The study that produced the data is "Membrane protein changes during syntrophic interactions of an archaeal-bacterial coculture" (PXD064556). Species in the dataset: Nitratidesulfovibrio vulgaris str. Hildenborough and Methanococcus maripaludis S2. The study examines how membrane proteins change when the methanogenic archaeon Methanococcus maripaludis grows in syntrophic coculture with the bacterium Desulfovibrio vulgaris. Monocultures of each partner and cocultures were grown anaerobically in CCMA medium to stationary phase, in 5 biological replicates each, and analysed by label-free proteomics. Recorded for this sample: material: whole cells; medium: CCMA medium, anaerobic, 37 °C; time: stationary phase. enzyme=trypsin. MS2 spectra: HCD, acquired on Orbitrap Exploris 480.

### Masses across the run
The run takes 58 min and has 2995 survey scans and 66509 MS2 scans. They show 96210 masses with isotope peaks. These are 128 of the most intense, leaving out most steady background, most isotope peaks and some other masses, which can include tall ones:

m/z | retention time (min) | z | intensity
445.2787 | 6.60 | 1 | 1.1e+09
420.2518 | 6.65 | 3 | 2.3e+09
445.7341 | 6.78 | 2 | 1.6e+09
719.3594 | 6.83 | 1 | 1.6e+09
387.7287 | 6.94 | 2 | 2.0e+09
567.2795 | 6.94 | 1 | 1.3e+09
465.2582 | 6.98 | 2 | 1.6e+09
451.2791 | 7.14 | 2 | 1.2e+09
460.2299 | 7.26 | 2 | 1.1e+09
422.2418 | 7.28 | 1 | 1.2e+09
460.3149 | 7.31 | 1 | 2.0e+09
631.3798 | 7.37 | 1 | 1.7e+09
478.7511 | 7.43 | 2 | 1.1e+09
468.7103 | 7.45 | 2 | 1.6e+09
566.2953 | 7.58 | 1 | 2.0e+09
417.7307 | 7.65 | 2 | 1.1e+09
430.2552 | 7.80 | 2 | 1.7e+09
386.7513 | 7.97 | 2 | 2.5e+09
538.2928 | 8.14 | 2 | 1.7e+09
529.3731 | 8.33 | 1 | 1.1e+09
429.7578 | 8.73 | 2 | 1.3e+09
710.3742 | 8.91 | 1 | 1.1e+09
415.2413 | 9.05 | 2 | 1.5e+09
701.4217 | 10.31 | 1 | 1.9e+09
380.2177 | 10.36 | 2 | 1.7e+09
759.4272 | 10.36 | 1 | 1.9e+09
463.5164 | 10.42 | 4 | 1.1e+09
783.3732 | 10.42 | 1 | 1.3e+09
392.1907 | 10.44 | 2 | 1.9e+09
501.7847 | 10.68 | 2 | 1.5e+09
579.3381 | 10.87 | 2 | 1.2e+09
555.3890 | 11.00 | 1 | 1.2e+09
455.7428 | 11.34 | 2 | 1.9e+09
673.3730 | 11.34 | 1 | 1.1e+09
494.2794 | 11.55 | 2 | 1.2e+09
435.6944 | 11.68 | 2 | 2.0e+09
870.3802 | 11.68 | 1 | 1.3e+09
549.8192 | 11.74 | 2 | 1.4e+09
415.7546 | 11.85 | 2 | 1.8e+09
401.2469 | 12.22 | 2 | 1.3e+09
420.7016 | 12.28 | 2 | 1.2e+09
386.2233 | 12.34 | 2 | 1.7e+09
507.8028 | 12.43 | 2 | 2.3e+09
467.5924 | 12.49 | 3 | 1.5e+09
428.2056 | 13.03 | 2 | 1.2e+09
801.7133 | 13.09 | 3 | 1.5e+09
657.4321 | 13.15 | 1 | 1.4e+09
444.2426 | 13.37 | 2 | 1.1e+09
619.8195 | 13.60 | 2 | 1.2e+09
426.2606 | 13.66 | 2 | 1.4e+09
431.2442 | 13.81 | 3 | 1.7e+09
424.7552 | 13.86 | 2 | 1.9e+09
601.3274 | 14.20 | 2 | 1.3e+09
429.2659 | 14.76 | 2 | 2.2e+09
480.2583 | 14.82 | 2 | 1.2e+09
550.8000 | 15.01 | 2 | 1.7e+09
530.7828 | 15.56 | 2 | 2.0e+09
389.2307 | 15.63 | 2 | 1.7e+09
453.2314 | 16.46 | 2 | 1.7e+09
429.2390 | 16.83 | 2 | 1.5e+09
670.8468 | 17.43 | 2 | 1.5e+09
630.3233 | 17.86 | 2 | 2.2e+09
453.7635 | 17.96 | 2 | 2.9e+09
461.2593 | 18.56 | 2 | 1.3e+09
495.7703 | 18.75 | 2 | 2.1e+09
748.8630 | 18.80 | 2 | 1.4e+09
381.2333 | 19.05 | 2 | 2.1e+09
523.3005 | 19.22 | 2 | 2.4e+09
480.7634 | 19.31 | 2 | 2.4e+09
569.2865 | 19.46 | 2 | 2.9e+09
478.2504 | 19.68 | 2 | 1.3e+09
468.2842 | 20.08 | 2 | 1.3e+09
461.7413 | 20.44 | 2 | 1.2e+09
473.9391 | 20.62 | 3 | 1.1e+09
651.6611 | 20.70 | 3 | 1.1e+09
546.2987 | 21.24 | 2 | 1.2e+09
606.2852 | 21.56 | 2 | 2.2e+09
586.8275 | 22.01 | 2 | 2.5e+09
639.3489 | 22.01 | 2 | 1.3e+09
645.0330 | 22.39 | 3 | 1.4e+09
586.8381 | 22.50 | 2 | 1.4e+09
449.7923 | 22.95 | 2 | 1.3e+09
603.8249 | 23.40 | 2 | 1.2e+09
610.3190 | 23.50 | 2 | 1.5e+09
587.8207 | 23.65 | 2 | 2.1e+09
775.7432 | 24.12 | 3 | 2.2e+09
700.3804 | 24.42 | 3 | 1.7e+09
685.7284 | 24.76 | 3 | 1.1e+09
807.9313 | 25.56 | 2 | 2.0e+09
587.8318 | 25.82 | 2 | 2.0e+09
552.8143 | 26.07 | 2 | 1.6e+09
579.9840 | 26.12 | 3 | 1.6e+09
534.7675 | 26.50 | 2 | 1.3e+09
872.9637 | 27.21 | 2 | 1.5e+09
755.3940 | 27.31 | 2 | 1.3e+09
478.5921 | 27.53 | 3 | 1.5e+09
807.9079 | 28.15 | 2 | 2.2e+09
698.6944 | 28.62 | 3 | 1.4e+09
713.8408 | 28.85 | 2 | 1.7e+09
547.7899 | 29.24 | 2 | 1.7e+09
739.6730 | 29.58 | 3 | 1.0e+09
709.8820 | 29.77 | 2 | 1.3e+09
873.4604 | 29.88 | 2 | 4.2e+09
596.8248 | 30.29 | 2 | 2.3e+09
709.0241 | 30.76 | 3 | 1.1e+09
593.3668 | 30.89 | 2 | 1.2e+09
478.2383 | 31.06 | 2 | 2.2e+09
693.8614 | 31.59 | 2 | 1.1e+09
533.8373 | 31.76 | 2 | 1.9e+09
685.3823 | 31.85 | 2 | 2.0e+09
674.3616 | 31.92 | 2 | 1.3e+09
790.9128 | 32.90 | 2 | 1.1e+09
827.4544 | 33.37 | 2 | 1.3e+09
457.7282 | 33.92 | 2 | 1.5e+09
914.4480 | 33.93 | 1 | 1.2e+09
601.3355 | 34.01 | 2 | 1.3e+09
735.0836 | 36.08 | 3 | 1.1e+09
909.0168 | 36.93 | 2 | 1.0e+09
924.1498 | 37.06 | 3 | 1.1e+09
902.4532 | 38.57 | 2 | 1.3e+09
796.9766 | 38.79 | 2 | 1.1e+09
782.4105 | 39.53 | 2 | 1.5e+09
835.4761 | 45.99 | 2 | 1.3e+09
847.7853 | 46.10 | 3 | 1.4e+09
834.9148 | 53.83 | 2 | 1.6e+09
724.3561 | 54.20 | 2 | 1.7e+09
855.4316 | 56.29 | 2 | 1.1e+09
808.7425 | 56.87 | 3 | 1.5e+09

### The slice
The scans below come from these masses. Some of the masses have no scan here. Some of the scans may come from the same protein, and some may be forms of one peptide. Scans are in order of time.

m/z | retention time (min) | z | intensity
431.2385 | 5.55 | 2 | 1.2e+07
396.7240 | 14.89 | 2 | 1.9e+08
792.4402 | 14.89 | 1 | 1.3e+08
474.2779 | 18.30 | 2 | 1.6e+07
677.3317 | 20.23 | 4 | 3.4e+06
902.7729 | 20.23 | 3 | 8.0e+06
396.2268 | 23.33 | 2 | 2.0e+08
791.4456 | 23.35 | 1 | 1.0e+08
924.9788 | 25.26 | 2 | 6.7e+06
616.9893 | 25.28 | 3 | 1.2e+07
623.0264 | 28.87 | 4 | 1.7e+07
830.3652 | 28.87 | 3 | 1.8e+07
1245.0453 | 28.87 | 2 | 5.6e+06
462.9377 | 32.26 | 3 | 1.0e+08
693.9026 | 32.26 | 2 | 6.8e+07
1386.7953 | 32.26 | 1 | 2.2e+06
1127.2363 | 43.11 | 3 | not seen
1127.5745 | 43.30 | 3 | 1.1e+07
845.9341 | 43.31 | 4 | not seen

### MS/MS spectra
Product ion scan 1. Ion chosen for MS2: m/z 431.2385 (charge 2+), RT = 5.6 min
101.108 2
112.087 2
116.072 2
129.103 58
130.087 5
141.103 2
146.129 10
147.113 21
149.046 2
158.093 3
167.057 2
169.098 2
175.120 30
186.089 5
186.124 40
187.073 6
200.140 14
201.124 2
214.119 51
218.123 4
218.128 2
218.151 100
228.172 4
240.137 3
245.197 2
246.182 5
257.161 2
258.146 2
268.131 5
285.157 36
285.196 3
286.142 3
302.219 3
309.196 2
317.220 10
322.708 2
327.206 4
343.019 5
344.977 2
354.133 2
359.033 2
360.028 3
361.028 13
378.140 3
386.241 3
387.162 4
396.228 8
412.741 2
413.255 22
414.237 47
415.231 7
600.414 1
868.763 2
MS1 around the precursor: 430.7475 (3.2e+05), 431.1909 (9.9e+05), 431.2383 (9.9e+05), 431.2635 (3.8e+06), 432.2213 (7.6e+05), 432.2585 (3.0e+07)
Match: unidentified

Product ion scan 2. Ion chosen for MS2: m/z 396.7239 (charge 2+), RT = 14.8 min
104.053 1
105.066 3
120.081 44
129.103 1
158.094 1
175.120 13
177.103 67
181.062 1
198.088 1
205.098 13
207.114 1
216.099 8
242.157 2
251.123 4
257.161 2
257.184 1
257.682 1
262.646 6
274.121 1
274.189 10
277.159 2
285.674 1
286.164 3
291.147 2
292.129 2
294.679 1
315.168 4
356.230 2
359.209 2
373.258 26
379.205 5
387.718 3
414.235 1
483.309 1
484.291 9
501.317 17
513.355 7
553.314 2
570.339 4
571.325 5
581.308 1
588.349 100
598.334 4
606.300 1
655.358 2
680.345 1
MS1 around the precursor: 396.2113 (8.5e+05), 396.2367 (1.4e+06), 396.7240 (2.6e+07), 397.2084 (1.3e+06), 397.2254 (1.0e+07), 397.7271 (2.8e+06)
Match: GFSQVVR
Estimated confidence: high, 99%
Protein: Universal stress protein family (DVU_0261, Q72FF3, Nitratidesulfovibrio vulgaris)
Assigned peaks: 120.081 [Imm-F]; 158.094 [y1-NH3]; 175.120 [y1]; 177.103 [a2]; 198.088 [internal-SQ-H2O]; 205.098 [b2]; 216.099 [internal-SQ]; 257.161 [y2-NH3]; 274.121 [b3-H2O]; 274.189 [y2]; 285.674 [y5-H2O++]; 286.164 [y5-NH3++]; 292.129 [b3]; 294.679 [y5++]; 315.168 [internal-SQV]; 356.230 [y3-NH3]; 359.209 [y6-H2O++]; 373.258 [y3]; 387.718 [parent-H2O++]; 414.235 [internal-SQVV]; 483.309 [y4-H2O]; 484.291 [y4-NH3]; 501.317 [y4]; 570.339 [y5-H2O]; 571.325 [y5-NH3]; 588.349 [y5]

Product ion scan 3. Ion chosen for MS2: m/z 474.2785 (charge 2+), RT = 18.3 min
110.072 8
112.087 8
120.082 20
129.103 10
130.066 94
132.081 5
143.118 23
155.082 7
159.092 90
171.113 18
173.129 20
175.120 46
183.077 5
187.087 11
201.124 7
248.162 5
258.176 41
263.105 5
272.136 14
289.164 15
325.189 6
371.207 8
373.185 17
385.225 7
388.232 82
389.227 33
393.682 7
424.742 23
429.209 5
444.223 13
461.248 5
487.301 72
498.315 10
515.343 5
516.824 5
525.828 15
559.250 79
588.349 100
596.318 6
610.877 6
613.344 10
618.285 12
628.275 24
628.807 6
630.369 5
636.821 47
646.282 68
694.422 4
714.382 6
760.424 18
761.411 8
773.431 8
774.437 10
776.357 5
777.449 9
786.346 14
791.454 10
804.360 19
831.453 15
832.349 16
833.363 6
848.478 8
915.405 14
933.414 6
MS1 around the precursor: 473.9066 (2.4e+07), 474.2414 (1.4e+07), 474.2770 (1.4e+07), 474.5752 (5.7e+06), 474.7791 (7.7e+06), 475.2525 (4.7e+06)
Match: VAFDLARR
Estimated confidence: high, 99%
Protein: Universal stress protein family (DVU_0261, Q72FF3, Nitratidesulfovibrio vulgaris)
Assigned peaks: 112.087 [Imm-R-NH3]; 120.082 [Imm-F]; 143.118 [a2]; 171.113 [b2]; 175.120 [y1]; 258.176 [y4++]; 389.227 [y6++]; 424.742 [y7++]; 498.315 [y4-NH3]; 515.343 [y4]; 613.344 [y5-NH3]; 630.369 [y5]; 773.431 [b7]; 831.453 [y7-NH3]; 848.478 [y7]
Looks chimeric with: RTDADSWTVVNR (3+), giving 289.164 [y2]; 373.185 [b3]; 388.232 [y3]; 444.223 [b4]; 487.301 [y4]; 559.250 [b5]; 588.349 [y5]; 646.282 [b6]; 933.414 [b8]

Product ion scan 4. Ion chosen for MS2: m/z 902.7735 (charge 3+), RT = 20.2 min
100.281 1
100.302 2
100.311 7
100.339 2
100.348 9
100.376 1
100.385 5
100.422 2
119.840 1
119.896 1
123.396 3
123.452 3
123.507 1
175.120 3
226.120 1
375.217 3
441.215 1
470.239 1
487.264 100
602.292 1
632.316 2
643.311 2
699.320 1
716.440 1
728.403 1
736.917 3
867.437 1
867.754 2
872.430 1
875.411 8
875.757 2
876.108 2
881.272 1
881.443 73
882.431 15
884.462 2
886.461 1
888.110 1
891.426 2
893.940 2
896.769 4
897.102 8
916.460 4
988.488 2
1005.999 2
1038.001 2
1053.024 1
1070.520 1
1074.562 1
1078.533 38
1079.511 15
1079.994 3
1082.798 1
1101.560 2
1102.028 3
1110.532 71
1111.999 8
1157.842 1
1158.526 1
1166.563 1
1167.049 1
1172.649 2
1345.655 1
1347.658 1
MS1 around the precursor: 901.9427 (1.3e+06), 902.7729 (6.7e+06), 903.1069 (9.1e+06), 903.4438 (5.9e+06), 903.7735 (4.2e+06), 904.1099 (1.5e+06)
Match: FARQEGADLIVM(+15.99)GANTREEDPGASR
Estimated confidence: fairly high, 90%
Protein: Universal stress protein family (DVU_0261, Q72FF3, Nitratidesulfovibrio vulgaris)
Assigned peaks: 175.120 [y1]; 226.120 [internal-PGA]; 375.217 [b3]; 470.239 [y5-NH3]; 487.264 [y5]; 602.292 [y6]; 632.316 [b5]; 875.411 [b8]; 881.443 [parent-CH4SO+++]; 884.462 [y17-CH4SO++]; 896.769 [parent-H2O+++]; 897.102 [parent-NH3+++]; 916.460 [y17++]; 988.488 [b9]; 1005.999 [y20-CH4SO++]; 1038.001 [y20++]; 1053.024 [b19++]; 1101.560 [b10]; 1102.028 [b20-NH3++]; 1110.532 [b20++]; 1166.563 [y22++]; 1347.658 [b12]

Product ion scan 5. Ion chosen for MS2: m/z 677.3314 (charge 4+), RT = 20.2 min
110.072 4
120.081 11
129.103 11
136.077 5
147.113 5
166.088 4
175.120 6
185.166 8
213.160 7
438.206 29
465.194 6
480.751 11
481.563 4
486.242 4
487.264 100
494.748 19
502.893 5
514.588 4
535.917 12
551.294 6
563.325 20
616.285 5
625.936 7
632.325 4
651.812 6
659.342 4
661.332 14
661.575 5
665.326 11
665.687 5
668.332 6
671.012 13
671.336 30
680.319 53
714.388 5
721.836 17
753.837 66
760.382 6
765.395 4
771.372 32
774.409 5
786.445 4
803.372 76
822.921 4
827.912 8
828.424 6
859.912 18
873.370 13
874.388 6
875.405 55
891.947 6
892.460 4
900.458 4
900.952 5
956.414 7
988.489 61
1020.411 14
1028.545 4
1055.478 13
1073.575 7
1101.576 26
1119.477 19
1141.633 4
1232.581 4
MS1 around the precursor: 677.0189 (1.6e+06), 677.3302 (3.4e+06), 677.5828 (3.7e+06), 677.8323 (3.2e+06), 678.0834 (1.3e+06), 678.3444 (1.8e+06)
Same neutral mass as scan 4, in a different charge state and at about the same time. Recurring here: that scan's b8, b9, b10, y1 and y5.
Match: FARQEGADLIVM(+15.99)GANTREEDPGASR
Estimated confidence: fairly high, 90%
Protein: Universal stress protein family (DVU_0261, Q72FF3, Nitratidesulfovibrio vulgaris)
Assigned peaks: 120.081 [Imm-F]; 175.120 [y1]; 185.166 [internal-IV-CO]; 213.160 [internal-IV]; 438.206 [b8++]; 487.264 [y5]; 494.748 [b9++]; 502.893 [y14+++]; 535.917 [y15+++]; 551.294 [b10++]; 616.285 [y11++]; 651.812 [y12++]; 661.332 [parent-CH4SO++++]; 680.319 [y13++]; 721.836 [y14-CH4SO++]; 753.837 [y14++]; 760.382 [b7]; 771.372 [y15-CH4SO++]; 803.372 [y15++]; 827.912 [y16-CH4SO++]; 859.912 [y16++]; 875.405 [b8]; 988.489 [b9]; 1073.575 [a10]; 1101.576 [b10]

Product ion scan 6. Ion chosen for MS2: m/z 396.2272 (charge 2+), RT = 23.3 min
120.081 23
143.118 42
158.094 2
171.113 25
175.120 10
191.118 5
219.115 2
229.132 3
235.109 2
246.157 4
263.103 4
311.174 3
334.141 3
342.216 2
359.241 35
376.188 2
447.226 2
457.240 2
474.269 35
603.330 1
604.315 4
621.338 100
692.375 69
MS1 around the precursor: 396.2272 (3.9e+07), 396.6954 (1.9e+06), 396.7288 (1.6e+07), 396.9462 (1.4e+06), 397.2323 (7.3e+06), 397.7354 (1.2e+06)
Against scan 3, the neutral mass is about 156.10 Da lighter. Shared peaks include scan 3's b2 and y1. Moved by the same mass, divided by the ion's charge: scan 3's y4 to 359.241 (y3 here), y5 to 474.269 (y4 here), y6++ to 311.174 (y5++ here), y7 to 692.375 (y6 here).
Match: VAFDLAR
Estimated confidence: high, 99%
Protein: Universal stress protein family (DVU_0261, Q72FF3, Nitratidesulfovibrio vulgaris)
Assigned peaks: 120.081 [Imm-F]; 143.118 [a2]; 158.094 [y1-NH3]; 171.113 [b2]; 175.120 [y1]; 191.118 [internal-AF-CO]; 219.115 [internal-AF]; 229.132 [y2-NH3]; 235.109 [internal-FD-CO]; 246.157 [y2]; 263.103 [internal-FD]; 311.174 [y5++]; 334.141 [internal-AFD]; 342.216 [y3-NH3]; 359.241 [y3]; 376.188 [internal-FDL]; 447.226 [internal-AFDL]; 457.240 [y4-NH3]; 474.269 [y4]; 603.330 [y5-H2O]; 604.315 [y5-NH3]; 621.338 [y5]; 692.375 [y6]

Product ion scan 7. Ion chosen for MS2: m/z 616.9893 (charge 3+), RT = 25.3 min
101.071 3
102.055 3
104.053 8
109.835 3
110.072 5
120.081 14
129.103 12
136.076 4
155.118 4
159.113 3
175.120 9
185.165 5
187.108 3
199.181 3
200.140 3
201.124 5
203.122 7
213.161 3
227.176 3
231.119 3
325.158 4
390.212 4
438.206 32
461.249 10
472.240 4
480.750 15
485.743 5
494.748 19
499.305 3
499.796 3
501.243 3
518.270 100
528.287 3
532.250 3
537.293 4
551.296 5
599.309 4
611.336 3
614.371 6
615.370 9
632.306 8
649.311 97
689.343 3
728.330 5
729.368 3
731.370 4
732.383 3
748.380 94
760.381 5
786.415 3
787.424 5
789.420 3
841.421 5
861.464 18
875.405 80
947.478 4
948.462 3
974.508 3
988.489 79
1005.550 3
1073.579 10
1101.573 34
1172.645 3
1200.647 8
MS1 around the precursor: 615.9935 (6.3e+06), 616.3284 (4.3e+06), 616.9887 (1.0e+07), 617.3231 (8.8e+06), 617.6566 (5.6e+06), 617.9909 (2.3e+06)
Relative to scan 5, this peptide measures about 857.35 Da lighter. Shared peaks include that scan's b7, b8, b8++, b9, b9++, b10, b10++ and y1. Shifted by that mass, divided by the ion's charge: that scan's y14++ to 325.158 (y6++ here).
Match: FARQEGADLIVMGANTR
Estimated confidence: high, 99%
Protein: Universal stress protein family (DVU_0261, Q72FF3, Nitratidesulfovibrio vulgaris)
Assigned peaks: 101.071 [Imm-Q]; 102.055 [Imm-E]; 104.053 [Imm-M]; 120.081 [Imm-F]; 175.120 [y1]; 185.165 [internal-IV-CO]; 199.181 [internal-LI-CO]; 203.122 [internal-VM-CO]; 213.161 [internal-IV]; 227.176 [internal-LI]; 231.119 [internal-VM]; 325.158 [y6++]; 390.212 [y3]; 438.206 [b8++]; 461.249 [y4]; 485.743 [b9-H2O++]; 494.748 [b9++]; 501.243 [y5-NH3]; 518.270 [y5]; 551.296 [b10++]; 649.311 [y6]; 689.343 [b6]; 732.383 [a7]; 748.380 [y7]; 760.381 [b7]; 861.464 [y8]; 875.405 [b8]; 988.489 [b9]; 1073.579 [a10]; 1101.573 [b10]; 1172.645 [a11]; 1200.647 [b11]

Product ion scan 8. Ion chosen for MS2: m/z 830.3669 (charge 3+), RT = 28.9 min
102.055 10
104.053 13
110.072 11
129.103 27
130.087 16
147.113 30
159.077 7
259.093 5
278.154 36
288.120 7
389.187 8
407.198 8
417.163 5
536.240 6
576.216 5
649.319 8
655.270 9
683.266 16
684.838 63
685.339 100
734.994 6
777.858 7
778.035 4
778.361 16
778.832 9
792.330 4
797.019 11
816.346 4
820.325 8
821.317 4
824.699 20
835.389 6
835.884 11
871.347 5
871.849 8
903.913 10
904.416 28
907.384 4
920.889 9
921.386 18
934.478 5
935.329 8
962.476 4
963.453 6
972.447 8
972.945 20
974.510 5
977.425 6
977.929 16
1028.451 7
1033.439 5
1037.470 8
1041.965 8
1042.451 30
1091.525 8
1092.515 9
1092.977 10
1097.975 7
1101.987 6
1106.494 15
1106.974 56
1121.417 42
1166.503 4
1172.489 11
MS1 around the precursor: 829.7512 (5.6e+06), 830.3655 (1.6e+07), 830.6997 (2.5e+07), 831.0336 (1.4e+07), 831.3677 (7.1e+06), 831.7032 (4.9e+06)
Match: TGEEEHHDADYRDWVLEEMK
Estimated confidence: high, 99%
Protein: Universal stress protein family (DVU_0261, Q72FF3, Nitratidesulfovibrio vulgaris)
Assigned peaks: 102.055 [Imm-E]; 104.053 [Imm-M]; 110.072 [Imm-H]; 129.103 [y1-H2O]; 130.087 [y1-NH3]; 147.113 [y1]; 159.077 [b2]; 259.093 [internal-EE]; 278.154 [y2]; 288.120 [b3]; 389.187 [y3-H2O]; 407.198 [y3]; 417.163 [b4]; 536.240 [y4]; 649.319 [y5]; 655.270 [a6]; 683.266 [b6]; 684.838 [y10++]; 685.339 [y10++ M+1]; 792.330 [a7]; 820.325 [b7]; 835.389 [y13++]; 871.347 [b14++]; 871.849 [b14++ M+1]; 903.913 [y14++]; 920.889 [b15++]; 921.386 [b15++ M+1]; 934.478 [y7]; 972.447 [y15++]; 977.425 [b16++]; 1028.451 [y16-NH3++]; 1033.439 [b17-NH3++]; 1092.977 [y17-NH3++]; 1121.417 [b10]

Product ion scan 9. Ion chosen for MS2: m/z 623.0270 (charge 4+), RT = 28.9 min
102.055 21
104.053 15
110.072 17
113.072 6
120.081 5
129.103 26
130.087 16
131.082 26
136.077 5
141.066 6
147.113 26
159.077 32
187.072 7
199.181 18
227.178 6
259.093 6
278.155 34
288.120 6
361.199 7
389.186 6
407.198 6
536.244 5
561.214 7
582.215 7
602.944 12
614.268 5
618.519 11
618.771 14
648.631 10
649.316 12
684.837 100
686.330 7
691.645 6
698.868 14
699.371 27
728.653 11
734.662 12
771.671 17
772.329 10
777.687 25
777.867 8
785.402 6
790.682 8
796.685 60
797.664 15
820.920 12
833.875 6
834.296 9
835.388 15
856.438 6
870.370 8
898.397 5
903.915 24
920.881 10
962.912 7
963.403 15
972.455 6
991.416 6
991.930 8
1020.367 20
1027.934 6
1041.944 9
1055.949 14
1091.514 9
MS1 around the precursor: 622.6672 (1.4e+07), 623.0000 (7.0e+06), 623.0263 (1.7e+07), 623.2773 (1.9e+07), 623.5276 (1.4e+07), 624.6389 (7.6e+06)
The same neutral mass as scan 8, in a different charge state and at about the same time. Recurring here: that scan's y2, y3, y4, y5, y10++, y13++, y14++ and y15++.
Match: TGEEEHHDADYRDWVLEEMK
Estimated confidence: high, 99%
Protein: Universal stress protein family (DVU_0261, Q72FF3, Nitratidesulfovibrio vulgaris)
Assigned peaks: 102.055 [Imm-E]; 104.053 [Imm-M]; 110.072 [Imm-H]; 129.103 [y1-H2O]; 130.087 [y1-NH3]; 131.082 [a2]; 136.077 [Imm-Y]; 141.066 [b2-H2O]; 147.113 [y1]; 159.077 [b2]; 187.072 [internal-GE]; 259.093 [internal-EE]; 278.155 [y2]; 288.120 [b3]; 389.186 [y3-H2O]; 407.198 [y3]; 536.244 [y4]; 561.214 [b10++]; 602.944 [y14+++]; 618.519 [parent-H2O++++]; 618.771 [parent-NH3++++]; 648.631 [y15+++]; 649.316 [y5]; 684.837 [y10++]; 691.645 [y16+++]; 734.662 [y17+++]; 777.867 [y12++]; 796.685 [y19+++]; 835.388 [y13++]; 903.915 [y14++]; 920.881 [b15++]; 972.455 [y15++]; 1041.944 [b17++]

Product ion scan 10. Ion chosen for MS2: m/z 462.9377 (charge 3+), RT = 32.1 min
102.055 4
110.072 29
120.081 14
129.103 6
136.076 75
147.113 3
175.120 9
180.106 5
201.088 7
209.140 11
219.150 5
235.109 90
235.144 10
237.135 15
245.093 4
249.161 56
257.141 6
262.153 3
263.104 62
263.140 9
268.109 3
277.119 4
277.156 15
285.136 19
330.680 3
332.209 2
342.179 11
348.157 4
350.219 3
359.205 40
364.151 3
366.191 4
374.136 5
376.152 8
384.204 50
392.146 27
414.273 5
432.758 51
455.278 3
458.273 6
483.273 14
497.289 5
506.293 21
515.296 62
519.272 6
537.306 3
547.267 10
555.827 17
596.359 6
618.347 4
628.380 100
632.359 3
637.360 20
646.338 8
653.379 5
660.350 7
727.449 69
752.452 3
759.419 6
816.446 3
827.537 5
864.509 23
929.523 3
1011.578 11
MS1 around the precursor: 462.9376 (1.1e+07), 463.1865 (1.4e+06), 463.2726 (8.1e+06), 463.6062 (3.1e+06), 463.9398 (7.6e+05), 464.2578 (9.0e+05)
Match: LYVFHVLGVPSR
Estimated confidence: high, 99%
Protein: Universal stress protein family (DVU_0261, Q72FF3, Nitratidesulfovibrio vulgaris)
Assigned peaks: 110.072 [Imm-H]; 120.081 [Imm-F]; 136.076 [Imm-Y]; 175.120 [y1]; 180.106 [y3++]; 209.140 [internal-HV-CO]; 235.144 [internal-YV-CO]; 237.135 [internal-HV]; 249.161 [a2]; 257.141 [internal-FH-CO]; 262.153 [y2]; 263.140 [internal-YV]; 277.156 [b2]; 285.136 [internal-FH]; 330.680 [b5++]; 342.179 [y3-NH3]; 350.219 [internal-HVL]; 359.205 [y3]; 384.204 [internal-VFH]; 432.758 [y8++]; 458.273 [y4]; 483.273 [internal-VFHV]; 497.289 [y5-H2O]; 506.293 [y9++]; 515.296 [y5]; 547.267 [internal-YVFH]; 555.827 [y10++]; 628.380 [y6]; 632.359 [a5]; 637.360 [y11++]; 660.350 [b5]; 727.449 [y7]; 759.419 [b6]; 864.509 [y8]; 929.523 [b8]; 1011.578 [y9]

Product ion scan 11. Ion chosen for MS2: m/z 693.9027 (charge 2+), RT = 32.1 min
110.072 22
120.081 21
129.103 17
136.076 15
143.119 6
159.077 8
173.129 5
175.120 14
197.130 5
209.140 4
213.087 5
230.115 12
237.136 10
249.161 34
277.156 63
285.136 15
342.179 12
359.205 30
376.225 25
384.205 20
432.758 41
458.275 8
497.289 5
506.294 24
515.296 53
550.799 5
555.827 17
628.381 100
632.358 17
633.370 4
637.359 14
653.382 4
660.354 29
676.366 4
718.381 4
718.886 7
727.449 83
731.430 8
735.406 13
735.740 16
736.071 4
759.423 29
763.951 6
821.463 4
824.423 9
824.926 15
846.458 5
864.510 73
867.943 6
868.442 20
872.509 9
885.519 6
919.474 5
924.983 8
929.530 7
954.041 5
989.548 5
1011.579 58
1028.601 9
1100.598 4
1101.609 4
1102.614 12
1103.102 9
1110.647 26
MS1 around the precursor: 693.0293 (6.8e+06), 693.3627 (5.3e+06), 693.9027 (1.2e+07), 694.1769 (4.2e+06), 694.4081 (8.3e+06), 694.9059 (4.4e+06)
The same neutral mass as scan 10, in a different charge state and at about the same time. Recurring here: scan 10's y6, y7, y8, y8++, y9, y9++, y10++ and y11++.
Match: LYVFHVLGVPSR
Estimated confidence: high, 99%
Protein: Universal stress protein family (DVU_0261, Q72FF3, Nitratidesulfovibrio vulgaris)
Assigned peaks: 110.072 [Imm-H]; 120.081 [Imm-F]; 136.076 [Imm-Y]; 175.120 [y1]; 197.130 [internal-VP]; 209.140 [internal-HV-CO]; 237.136 [internal-HV]; 249.161 [a2]; 277.156 [b2]; 285.136 [internal-FH]; 342.179 [y3-NH3]; 359.205 [y3]; 376.225 [b3]; 384.205 [internal-VFH]; 432.758 [y8++]; 458.275 [y4]; 497.289 [y5-H2O]; 506.294 [y9++]; 515.296 [y5]; 555.827 [y10++]; 628.381 [y6]; 632.358 [a5]; 637.359 [y11++]; 660.354 [b5]; 727.449 [y7]; 731.430 [a6]; 759.423 [b6]; 864.510 [y8]; 872.509 [b7]; 929.530 [b8]; 1011.579 [y9]; 1028.601 [b9]; 1110.647 [y10]

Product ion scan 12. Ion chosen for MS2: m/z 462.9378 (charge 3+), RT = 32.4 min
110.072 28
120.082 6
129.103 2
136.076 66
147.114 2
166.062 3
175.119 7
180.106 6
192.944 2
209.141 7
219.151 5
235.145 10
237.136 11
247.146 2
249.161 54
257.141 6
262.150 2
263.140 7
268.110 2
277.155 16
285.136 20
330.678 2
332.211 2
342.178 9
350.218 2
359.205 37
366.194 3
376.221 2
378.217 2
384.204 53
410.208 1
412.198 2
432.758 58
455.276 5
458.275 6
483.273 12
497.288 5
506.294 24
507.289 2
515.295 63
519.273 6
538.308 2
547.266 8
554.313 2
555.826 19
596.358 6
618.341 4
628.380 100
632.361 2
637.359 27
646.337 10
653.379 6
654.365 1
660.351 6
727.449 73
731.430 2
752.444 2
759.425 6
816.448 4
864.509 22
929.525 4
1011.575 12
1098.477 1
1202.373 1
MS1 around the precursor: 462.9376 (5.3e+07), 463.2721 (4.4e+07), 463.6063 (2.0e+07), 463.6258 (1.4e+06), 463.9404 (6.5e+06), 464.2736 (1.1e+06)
The same precursor as scan 10 and at about the same time. The peaks in common include scan 10's y6, y7, y8, y8++, y9, y9++, y10++ and y11++.
Match: LYVFHVLGVPSR
Estimated confidence: high, 99%
Protein: Universal stress protein family (DVU_0261, Q72FF3, Nitratidesulfovibrio vulgaris)
Assigned peaks: 110.072 [Imm-H]; 120.082 [Imm-F]; 136.076 [Imm-Y]; 175.119 [y1]; 180.106 [y3++]; 209.141 [internal-HV-CO]; 219.151 [internal-VF-CO]; 235.145 [internal-YV-CO]; 237.136 [internal-HV]; 247.146 [internal-VF]; 249.161 [a2]; 257.141 [internal-FH-CO]; 262.150 [y2]; 263.140 [internal-YV]; 277.155 [b2]; 285.136 [internal-FH]; 330.678 [b5++]; 342.178 [y3-NH3]; 350.218 [internal-HVL]; 359.205 [y3]; 376.221 [b3]; 384.204 [internal-VFH]; 410.208 [internal-YVF]; 432.758 [y8++]; 458.275 [y4]; 483.273 [internal-VFHV]; 497.288 [y5-H2O]; 506.294 [y9++]; 515.295 [y5]; 547.266 [internal-YVFH]; 555.826 [y10++]; 628.380 [y6]; 632.361 [a5]; 637.359 [y11++]; 660.351 [b5]; 727.449 [y7]; 731.430 [a6]; 759.425 [b6]; 864.509 [y8]; 929.525 [b8]; 1011.575 [y9]

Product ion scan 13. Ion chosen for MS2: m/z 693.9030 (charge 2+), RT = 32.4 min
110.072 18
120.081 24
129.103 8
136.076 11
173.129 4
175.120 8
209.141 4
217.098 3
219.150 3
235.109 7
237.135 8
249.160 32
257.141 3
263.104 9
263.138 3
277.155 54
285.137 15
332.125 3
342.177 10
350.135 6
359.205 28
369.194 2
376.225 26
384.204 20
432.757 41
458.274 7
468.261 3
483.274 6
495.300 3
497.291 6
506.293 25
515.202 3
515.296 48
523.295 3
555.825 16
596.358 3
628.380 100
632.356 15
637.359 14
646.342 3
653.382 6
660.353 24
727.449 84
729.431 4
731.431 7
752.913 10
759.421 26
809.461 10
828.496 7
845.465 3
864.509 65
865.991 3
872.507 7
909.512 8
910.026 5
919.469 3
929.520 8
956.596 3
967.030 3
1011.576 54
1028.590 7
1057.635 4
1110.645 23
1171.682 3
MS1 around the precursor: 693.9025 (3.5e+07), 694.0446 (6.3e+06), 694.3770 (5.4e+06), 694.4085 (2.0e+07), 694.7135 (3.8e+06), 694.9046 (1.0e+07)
The same neutral mass as scan 12, in a different charge state and at about the same time. Shared peaks include scan 12's y6, y7, y8, y8++, y9, y9++, y10++ and y11++.
Match: LYVFHVLGVPSR
Estimated confidence: high, 99%
Protein: Universal stress protein family (DVU_0261, Q72FF3, Nitratidesulfovibrio vulgaris)
Assigned peaks: 110.072 [Imm-H]; 120.081 [Imm-F]; 136.076 [Imm-Y]; 175.120 [y1]; 209.141 [internal-HV-CO]; 237.135 [internal-HV]; 249.160 [a2]; 257.141 [internal-FH-CO]; 263.138 [internal-YV]; 277.155 [b2]; 285.137 [internal-FH]; 342.177 [y3-NH3]; 359.205 [y3]; 376.225 [b3]; 384.204 [internal-VFH]; 432.757 [y8++]; 458.274 [y4]; 483.274 [internal-VFHV]; 495.300 [a4]; 497.291 [internal-FHVL]; 506.293 [y9++]; 515.296 [y5]; 523.295 [b4]; 555.825 [y10++]; 628.380 [y6]; 632.356 [a5]; 637.359 [y11++]; 660.353 [b5]; 727.449 [y7]; 731.431 [a6]; 759.421 [b6]; 864.509 [y8]; 872.507 [b7]; 929.520 [b8]; 1011.576 [y9]; 1028.590 [b9]; 1110.645 [y10]
Looks chimeric with: FDSLIDAFNTKVTPLRDK (3+), giving 263.104 [b2]; 350.135 [b3]; 729.431 [y6]; 828.496 [y7]; 956.596 [y8]; 1057.635 [y9]; 1171.682 [y10]

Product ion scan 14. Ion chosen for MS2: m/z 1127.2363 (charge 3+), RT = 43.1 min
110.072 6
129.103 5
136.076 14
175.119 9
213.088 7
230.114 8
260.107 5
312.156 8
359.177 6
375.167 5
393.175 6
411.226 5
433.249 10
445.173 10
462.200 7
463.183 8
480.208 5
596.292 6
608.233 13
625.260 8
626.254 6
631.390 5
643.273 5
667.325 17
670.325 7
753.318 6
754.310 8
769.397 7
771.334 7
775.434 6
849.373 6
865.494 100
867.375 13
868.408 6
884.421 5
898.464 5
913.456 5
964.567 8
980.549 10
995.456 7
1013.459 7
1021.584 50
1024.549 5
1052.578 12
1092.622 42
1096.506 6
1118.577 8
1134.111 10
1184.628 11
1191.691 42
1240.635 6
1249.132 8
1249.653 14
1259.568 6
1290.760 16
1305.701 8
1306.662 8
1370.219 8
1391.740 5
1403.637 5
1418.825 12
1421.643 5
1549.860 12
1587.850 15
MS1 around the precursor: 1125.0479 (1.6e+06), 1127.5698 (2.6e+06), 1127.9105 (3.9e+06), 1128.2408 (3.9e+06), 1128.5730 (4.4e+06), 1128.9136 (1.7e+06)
Match: (-17.03)-QTYSYQLETYGSPDVVM(+15.99)QVVAGVPHTEILR
Estimated confidence: medium, 80%
Could also be: (-17.03)-QTYSYQLETYGSP(+15.99)DVVMQVVAGVPHTEILR (very low, 10%)
The site of the modification is ambiguous.
Protein: Universal stress protein family (DVU_0261, Q72FF3, Nitratidesulfovibrio vulgaris)
Assigned peaks under the best match: 110.072 [Imm-H]; 136.076 [Imm-Y]; 175.119 [y1]; 213.088 [b2]; 312.156 [internal-PDV]; 411.226 [internal-PDVV]; 433.249 [y7++]; 445.173 [b4-H2O]; 463.183 [b4]; 608.233 [b5-H2O]; 626.254 [b5]; 631.390 [y5]; 754.310 [b6]; 849.373 [b7-H2O]; 865.494 [y7]; 964.567 [y8]; 1021.584 [y9]; 1092.622 [y10]; 1191.691 [y11]; 1290.760 [y12]; 1418.825 [y13]

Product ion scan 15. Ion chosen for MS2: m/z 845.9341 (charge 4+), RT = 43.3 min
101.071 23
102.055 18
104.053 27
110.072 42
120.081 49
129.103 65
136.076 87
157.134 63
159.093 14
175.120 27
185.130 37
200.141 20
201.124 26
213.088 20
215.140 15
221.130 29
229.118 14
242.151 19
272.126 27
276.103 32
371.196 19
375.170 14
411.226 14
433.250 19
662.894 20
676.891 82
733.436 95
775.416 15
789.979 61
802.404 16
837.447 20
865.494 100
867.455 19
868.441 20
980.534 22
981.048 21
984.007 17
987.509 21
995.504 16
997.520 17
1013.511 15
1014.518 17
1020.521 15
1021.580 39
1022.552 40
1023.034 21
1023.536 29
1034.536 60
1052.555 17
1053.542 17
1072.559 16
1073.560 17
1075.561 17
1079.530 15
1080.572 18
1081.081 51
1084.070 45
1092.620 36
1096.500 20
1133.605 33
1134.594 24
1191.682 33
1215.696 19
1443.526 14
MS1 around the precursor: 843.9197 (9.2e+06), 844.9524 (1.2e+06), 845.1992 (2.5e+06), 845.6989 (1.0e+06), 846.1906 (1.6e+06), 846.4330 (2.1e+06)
Match: QTYSYQLETYGSPDVVMQVVAGVPHTEILR
Estimated confidence: fairly high, 90%
Protein: Universal stress protein family (DVU_0261, Q72FF3, Nitratidesulfovibrio vulgaris)
Assigned peaks: 101.071 [a1]; 102.055 [Imm-E]; 104.053 [Imm-M]; 110.072 [Imm-H]; 136.076 [Imm-Y]; 175.120 [y1]; 213.088 [b2-NH3]; 371.196 [internal-QLE]; 375.170 [b3-H2O]; 411.226 [internal-PDVV]; 433.250 [y7++]; 775.416 [y14++]; 865.494 [y7]; 980.534 [y18++]; 1021.580 [y9]; 1052.555 [y20++]; 1092.620 [y10]; 1096.500 [b9-H2O]; 1191.682 [y11]

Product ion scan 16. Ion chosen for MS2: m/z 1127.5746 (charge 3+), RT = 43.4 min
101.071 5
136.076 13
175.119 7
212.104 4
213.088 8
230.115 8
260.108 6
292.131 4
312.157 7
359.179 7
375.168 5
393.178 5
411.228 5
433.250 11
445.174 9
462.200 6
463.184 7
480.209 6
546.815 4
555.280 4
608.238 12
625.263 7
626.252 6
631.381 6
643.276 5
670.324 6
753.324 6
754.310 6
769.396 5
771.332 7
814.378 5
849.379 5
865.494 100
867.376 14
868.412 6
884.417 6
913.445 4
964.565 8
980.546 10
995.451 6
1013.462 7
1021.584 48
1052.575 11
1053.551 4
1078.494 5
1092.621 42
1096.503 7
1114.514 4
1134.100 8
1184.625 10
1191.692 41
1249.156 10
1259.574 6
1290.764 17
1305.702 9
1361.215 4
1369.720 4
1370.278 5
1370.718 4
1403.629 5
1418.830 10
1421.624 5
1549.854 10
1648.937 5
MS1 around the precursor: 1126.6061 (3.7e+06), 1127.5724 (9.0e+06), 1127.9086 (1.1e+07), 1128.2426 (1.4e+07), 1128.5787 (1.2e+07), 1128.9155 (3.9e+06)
The same neutral mass as scan 15, in a different charge state and at about the same time. Shared peaks include scan 15's y1, y7, y7++, y9, y10, y11, y18++ and y20++.
Match: QTYSYQLETYGSPDVVMQVVAGVPHTEILR
Estimated confidence: high, 99%
Protein: Universal stress protein family (DVU_0261, Q72FF3, Nitratidesulfovibrio vulgaris)
Assigned peaks: 101.071 [a1]; 136.076 [Imm-Y]; 175.119 [y1]; 212.104 [b2-H2O]; 213.088 [b2-NH3]; 230.115 [b2]; 260.108 [internal-MQ]; 292.131 [internal-YQ]; 312.157 [internal-PDV]; 359.179 [internal-VMQ]; 375.168 [b3-H2O]; 393.178 [b3]; 411.228 [internal-PDVV]; 433.250 [y7++]; 462.200 [b4-H2O]; 463.184 [b4-NH3]; 480.209 [b4]; 546.815 [y10++]; 625.263 [b5-H2O]; 626.252 [b5-NH3]; 631.381 [y5]; 643.276 [b5]; 670.324 [internal-PDVVMQ]; 753.324 [b6-H2O]; 754.310 [b6-NH3]; 771.332 [b6]; 865.494 [y7]; 884.417 [b7]; 964.565 [y8]; 980.546 [y18++]; 995.451 [b8-H2O]; 1013.462 [b8]; 1021.584 [y9]; 1052.575 [y20++]; 1092.621 [y10]; 1096.503 [b9-H2O]; 1114.514 [b9]; 1134.100 [y21++]; 1184.625 [y22++]; 1191.692 [y11]; 1249.156 [y23++]; 1259.574 [b10-H2O]; 1290.764 [y12]; 1305.702 [y24++]; 1361.215 [y25-NH3++]; 1369.720 [y25++]; 1403.629 [b12-H2O]; 1418.830 [y13]; 1421.624 [b12]; 1549.854 [y14]; 1648.937 [y15]

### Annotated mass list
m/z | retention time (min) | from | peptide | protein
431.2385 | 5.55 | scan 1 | not assigned | -
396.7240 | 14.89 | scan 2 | GFSQVVR | Universal stress protein family (Q72FF3)
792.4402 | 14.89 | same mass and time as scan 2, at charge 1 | GFSQVVR | Universal stress protein family (Q72FF3)
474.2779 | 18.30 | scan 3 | VAFDLARR | Universal stress protein family (Q72FF3)
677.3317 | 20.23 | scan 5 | FARQEGADLIVM(+15.99)GANTREEDPGASR | Universal stress protein family (Q72FF3)
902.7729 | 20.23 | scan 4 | FARQEGADLIVM(+15.99)GANTREEDPGASR | Universal stress protein family (Q72FF3)
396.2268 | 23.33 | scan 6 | VAFDLAR | Universal stress protein family (Q72FF3)
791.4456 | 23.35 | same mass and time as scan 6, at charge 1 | VAFDLAR | Universal stress protein family (Q72FF3)
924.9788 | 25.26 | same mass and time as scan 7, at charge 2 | FARQEGADLIVMGANTR | Universal stress protein family (Q72FF3)
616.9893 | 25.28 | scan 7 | FARQEGADLIVMGANTR | Universal stress protein family (Q72FF3)
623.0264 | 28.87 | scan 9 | TGEEEHHDADYRDWVLEEMK | Universal stress protein family (Q72FF3)
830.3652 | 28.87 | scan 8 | TGEEEHHDADYRDWVLEEMK | Universal stress protein family (Q72FF3)
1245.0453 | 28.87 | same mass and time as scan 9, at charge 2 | TGEEEHHDADYRDWVLEEMK | Universal stress protein family (Q72FF3)
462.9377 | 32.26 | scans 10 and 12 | LYVFHVLGVPSR | Universal stress protein family (Q72FF3)
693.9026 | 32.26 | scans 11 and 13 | LYVFHVLGVPSR | Universal stress protein family (Q72FF3)
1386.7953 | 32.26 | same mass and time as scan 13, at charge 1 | LYVFHVLGVPSR | Universal stress protein family (Q72FF3)
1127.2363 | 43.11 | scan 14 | (-17.03)-QTYSYQLETYGSPDVVM(+15.99)QVVAGVPHTEILR (site uncertain) | Universal stress protein family (Q72FF3)
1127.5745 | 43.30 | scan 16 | QTYSYQLETYGSPDVVMQVVAGVPHTEILR | Universal stress protein family (Q72FF3)
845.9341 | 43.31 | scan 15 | QTYSYQLETYGSPDVVMQVVAGVPHTEILR | Universal stress protein family (Q72FF3)

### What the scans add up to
- Scans 2, 3, 4, 5, 6, 7, 8, 9, 10, 11, 12, 13, 14, 15 and 16: 8 peptides of Universal stress protein family (DVU_0261, Q72FF3, Nitratidesulfovibrio vulgaris). These scans cover residues 21-28, 33-51 and 55-129 of its 308 residues.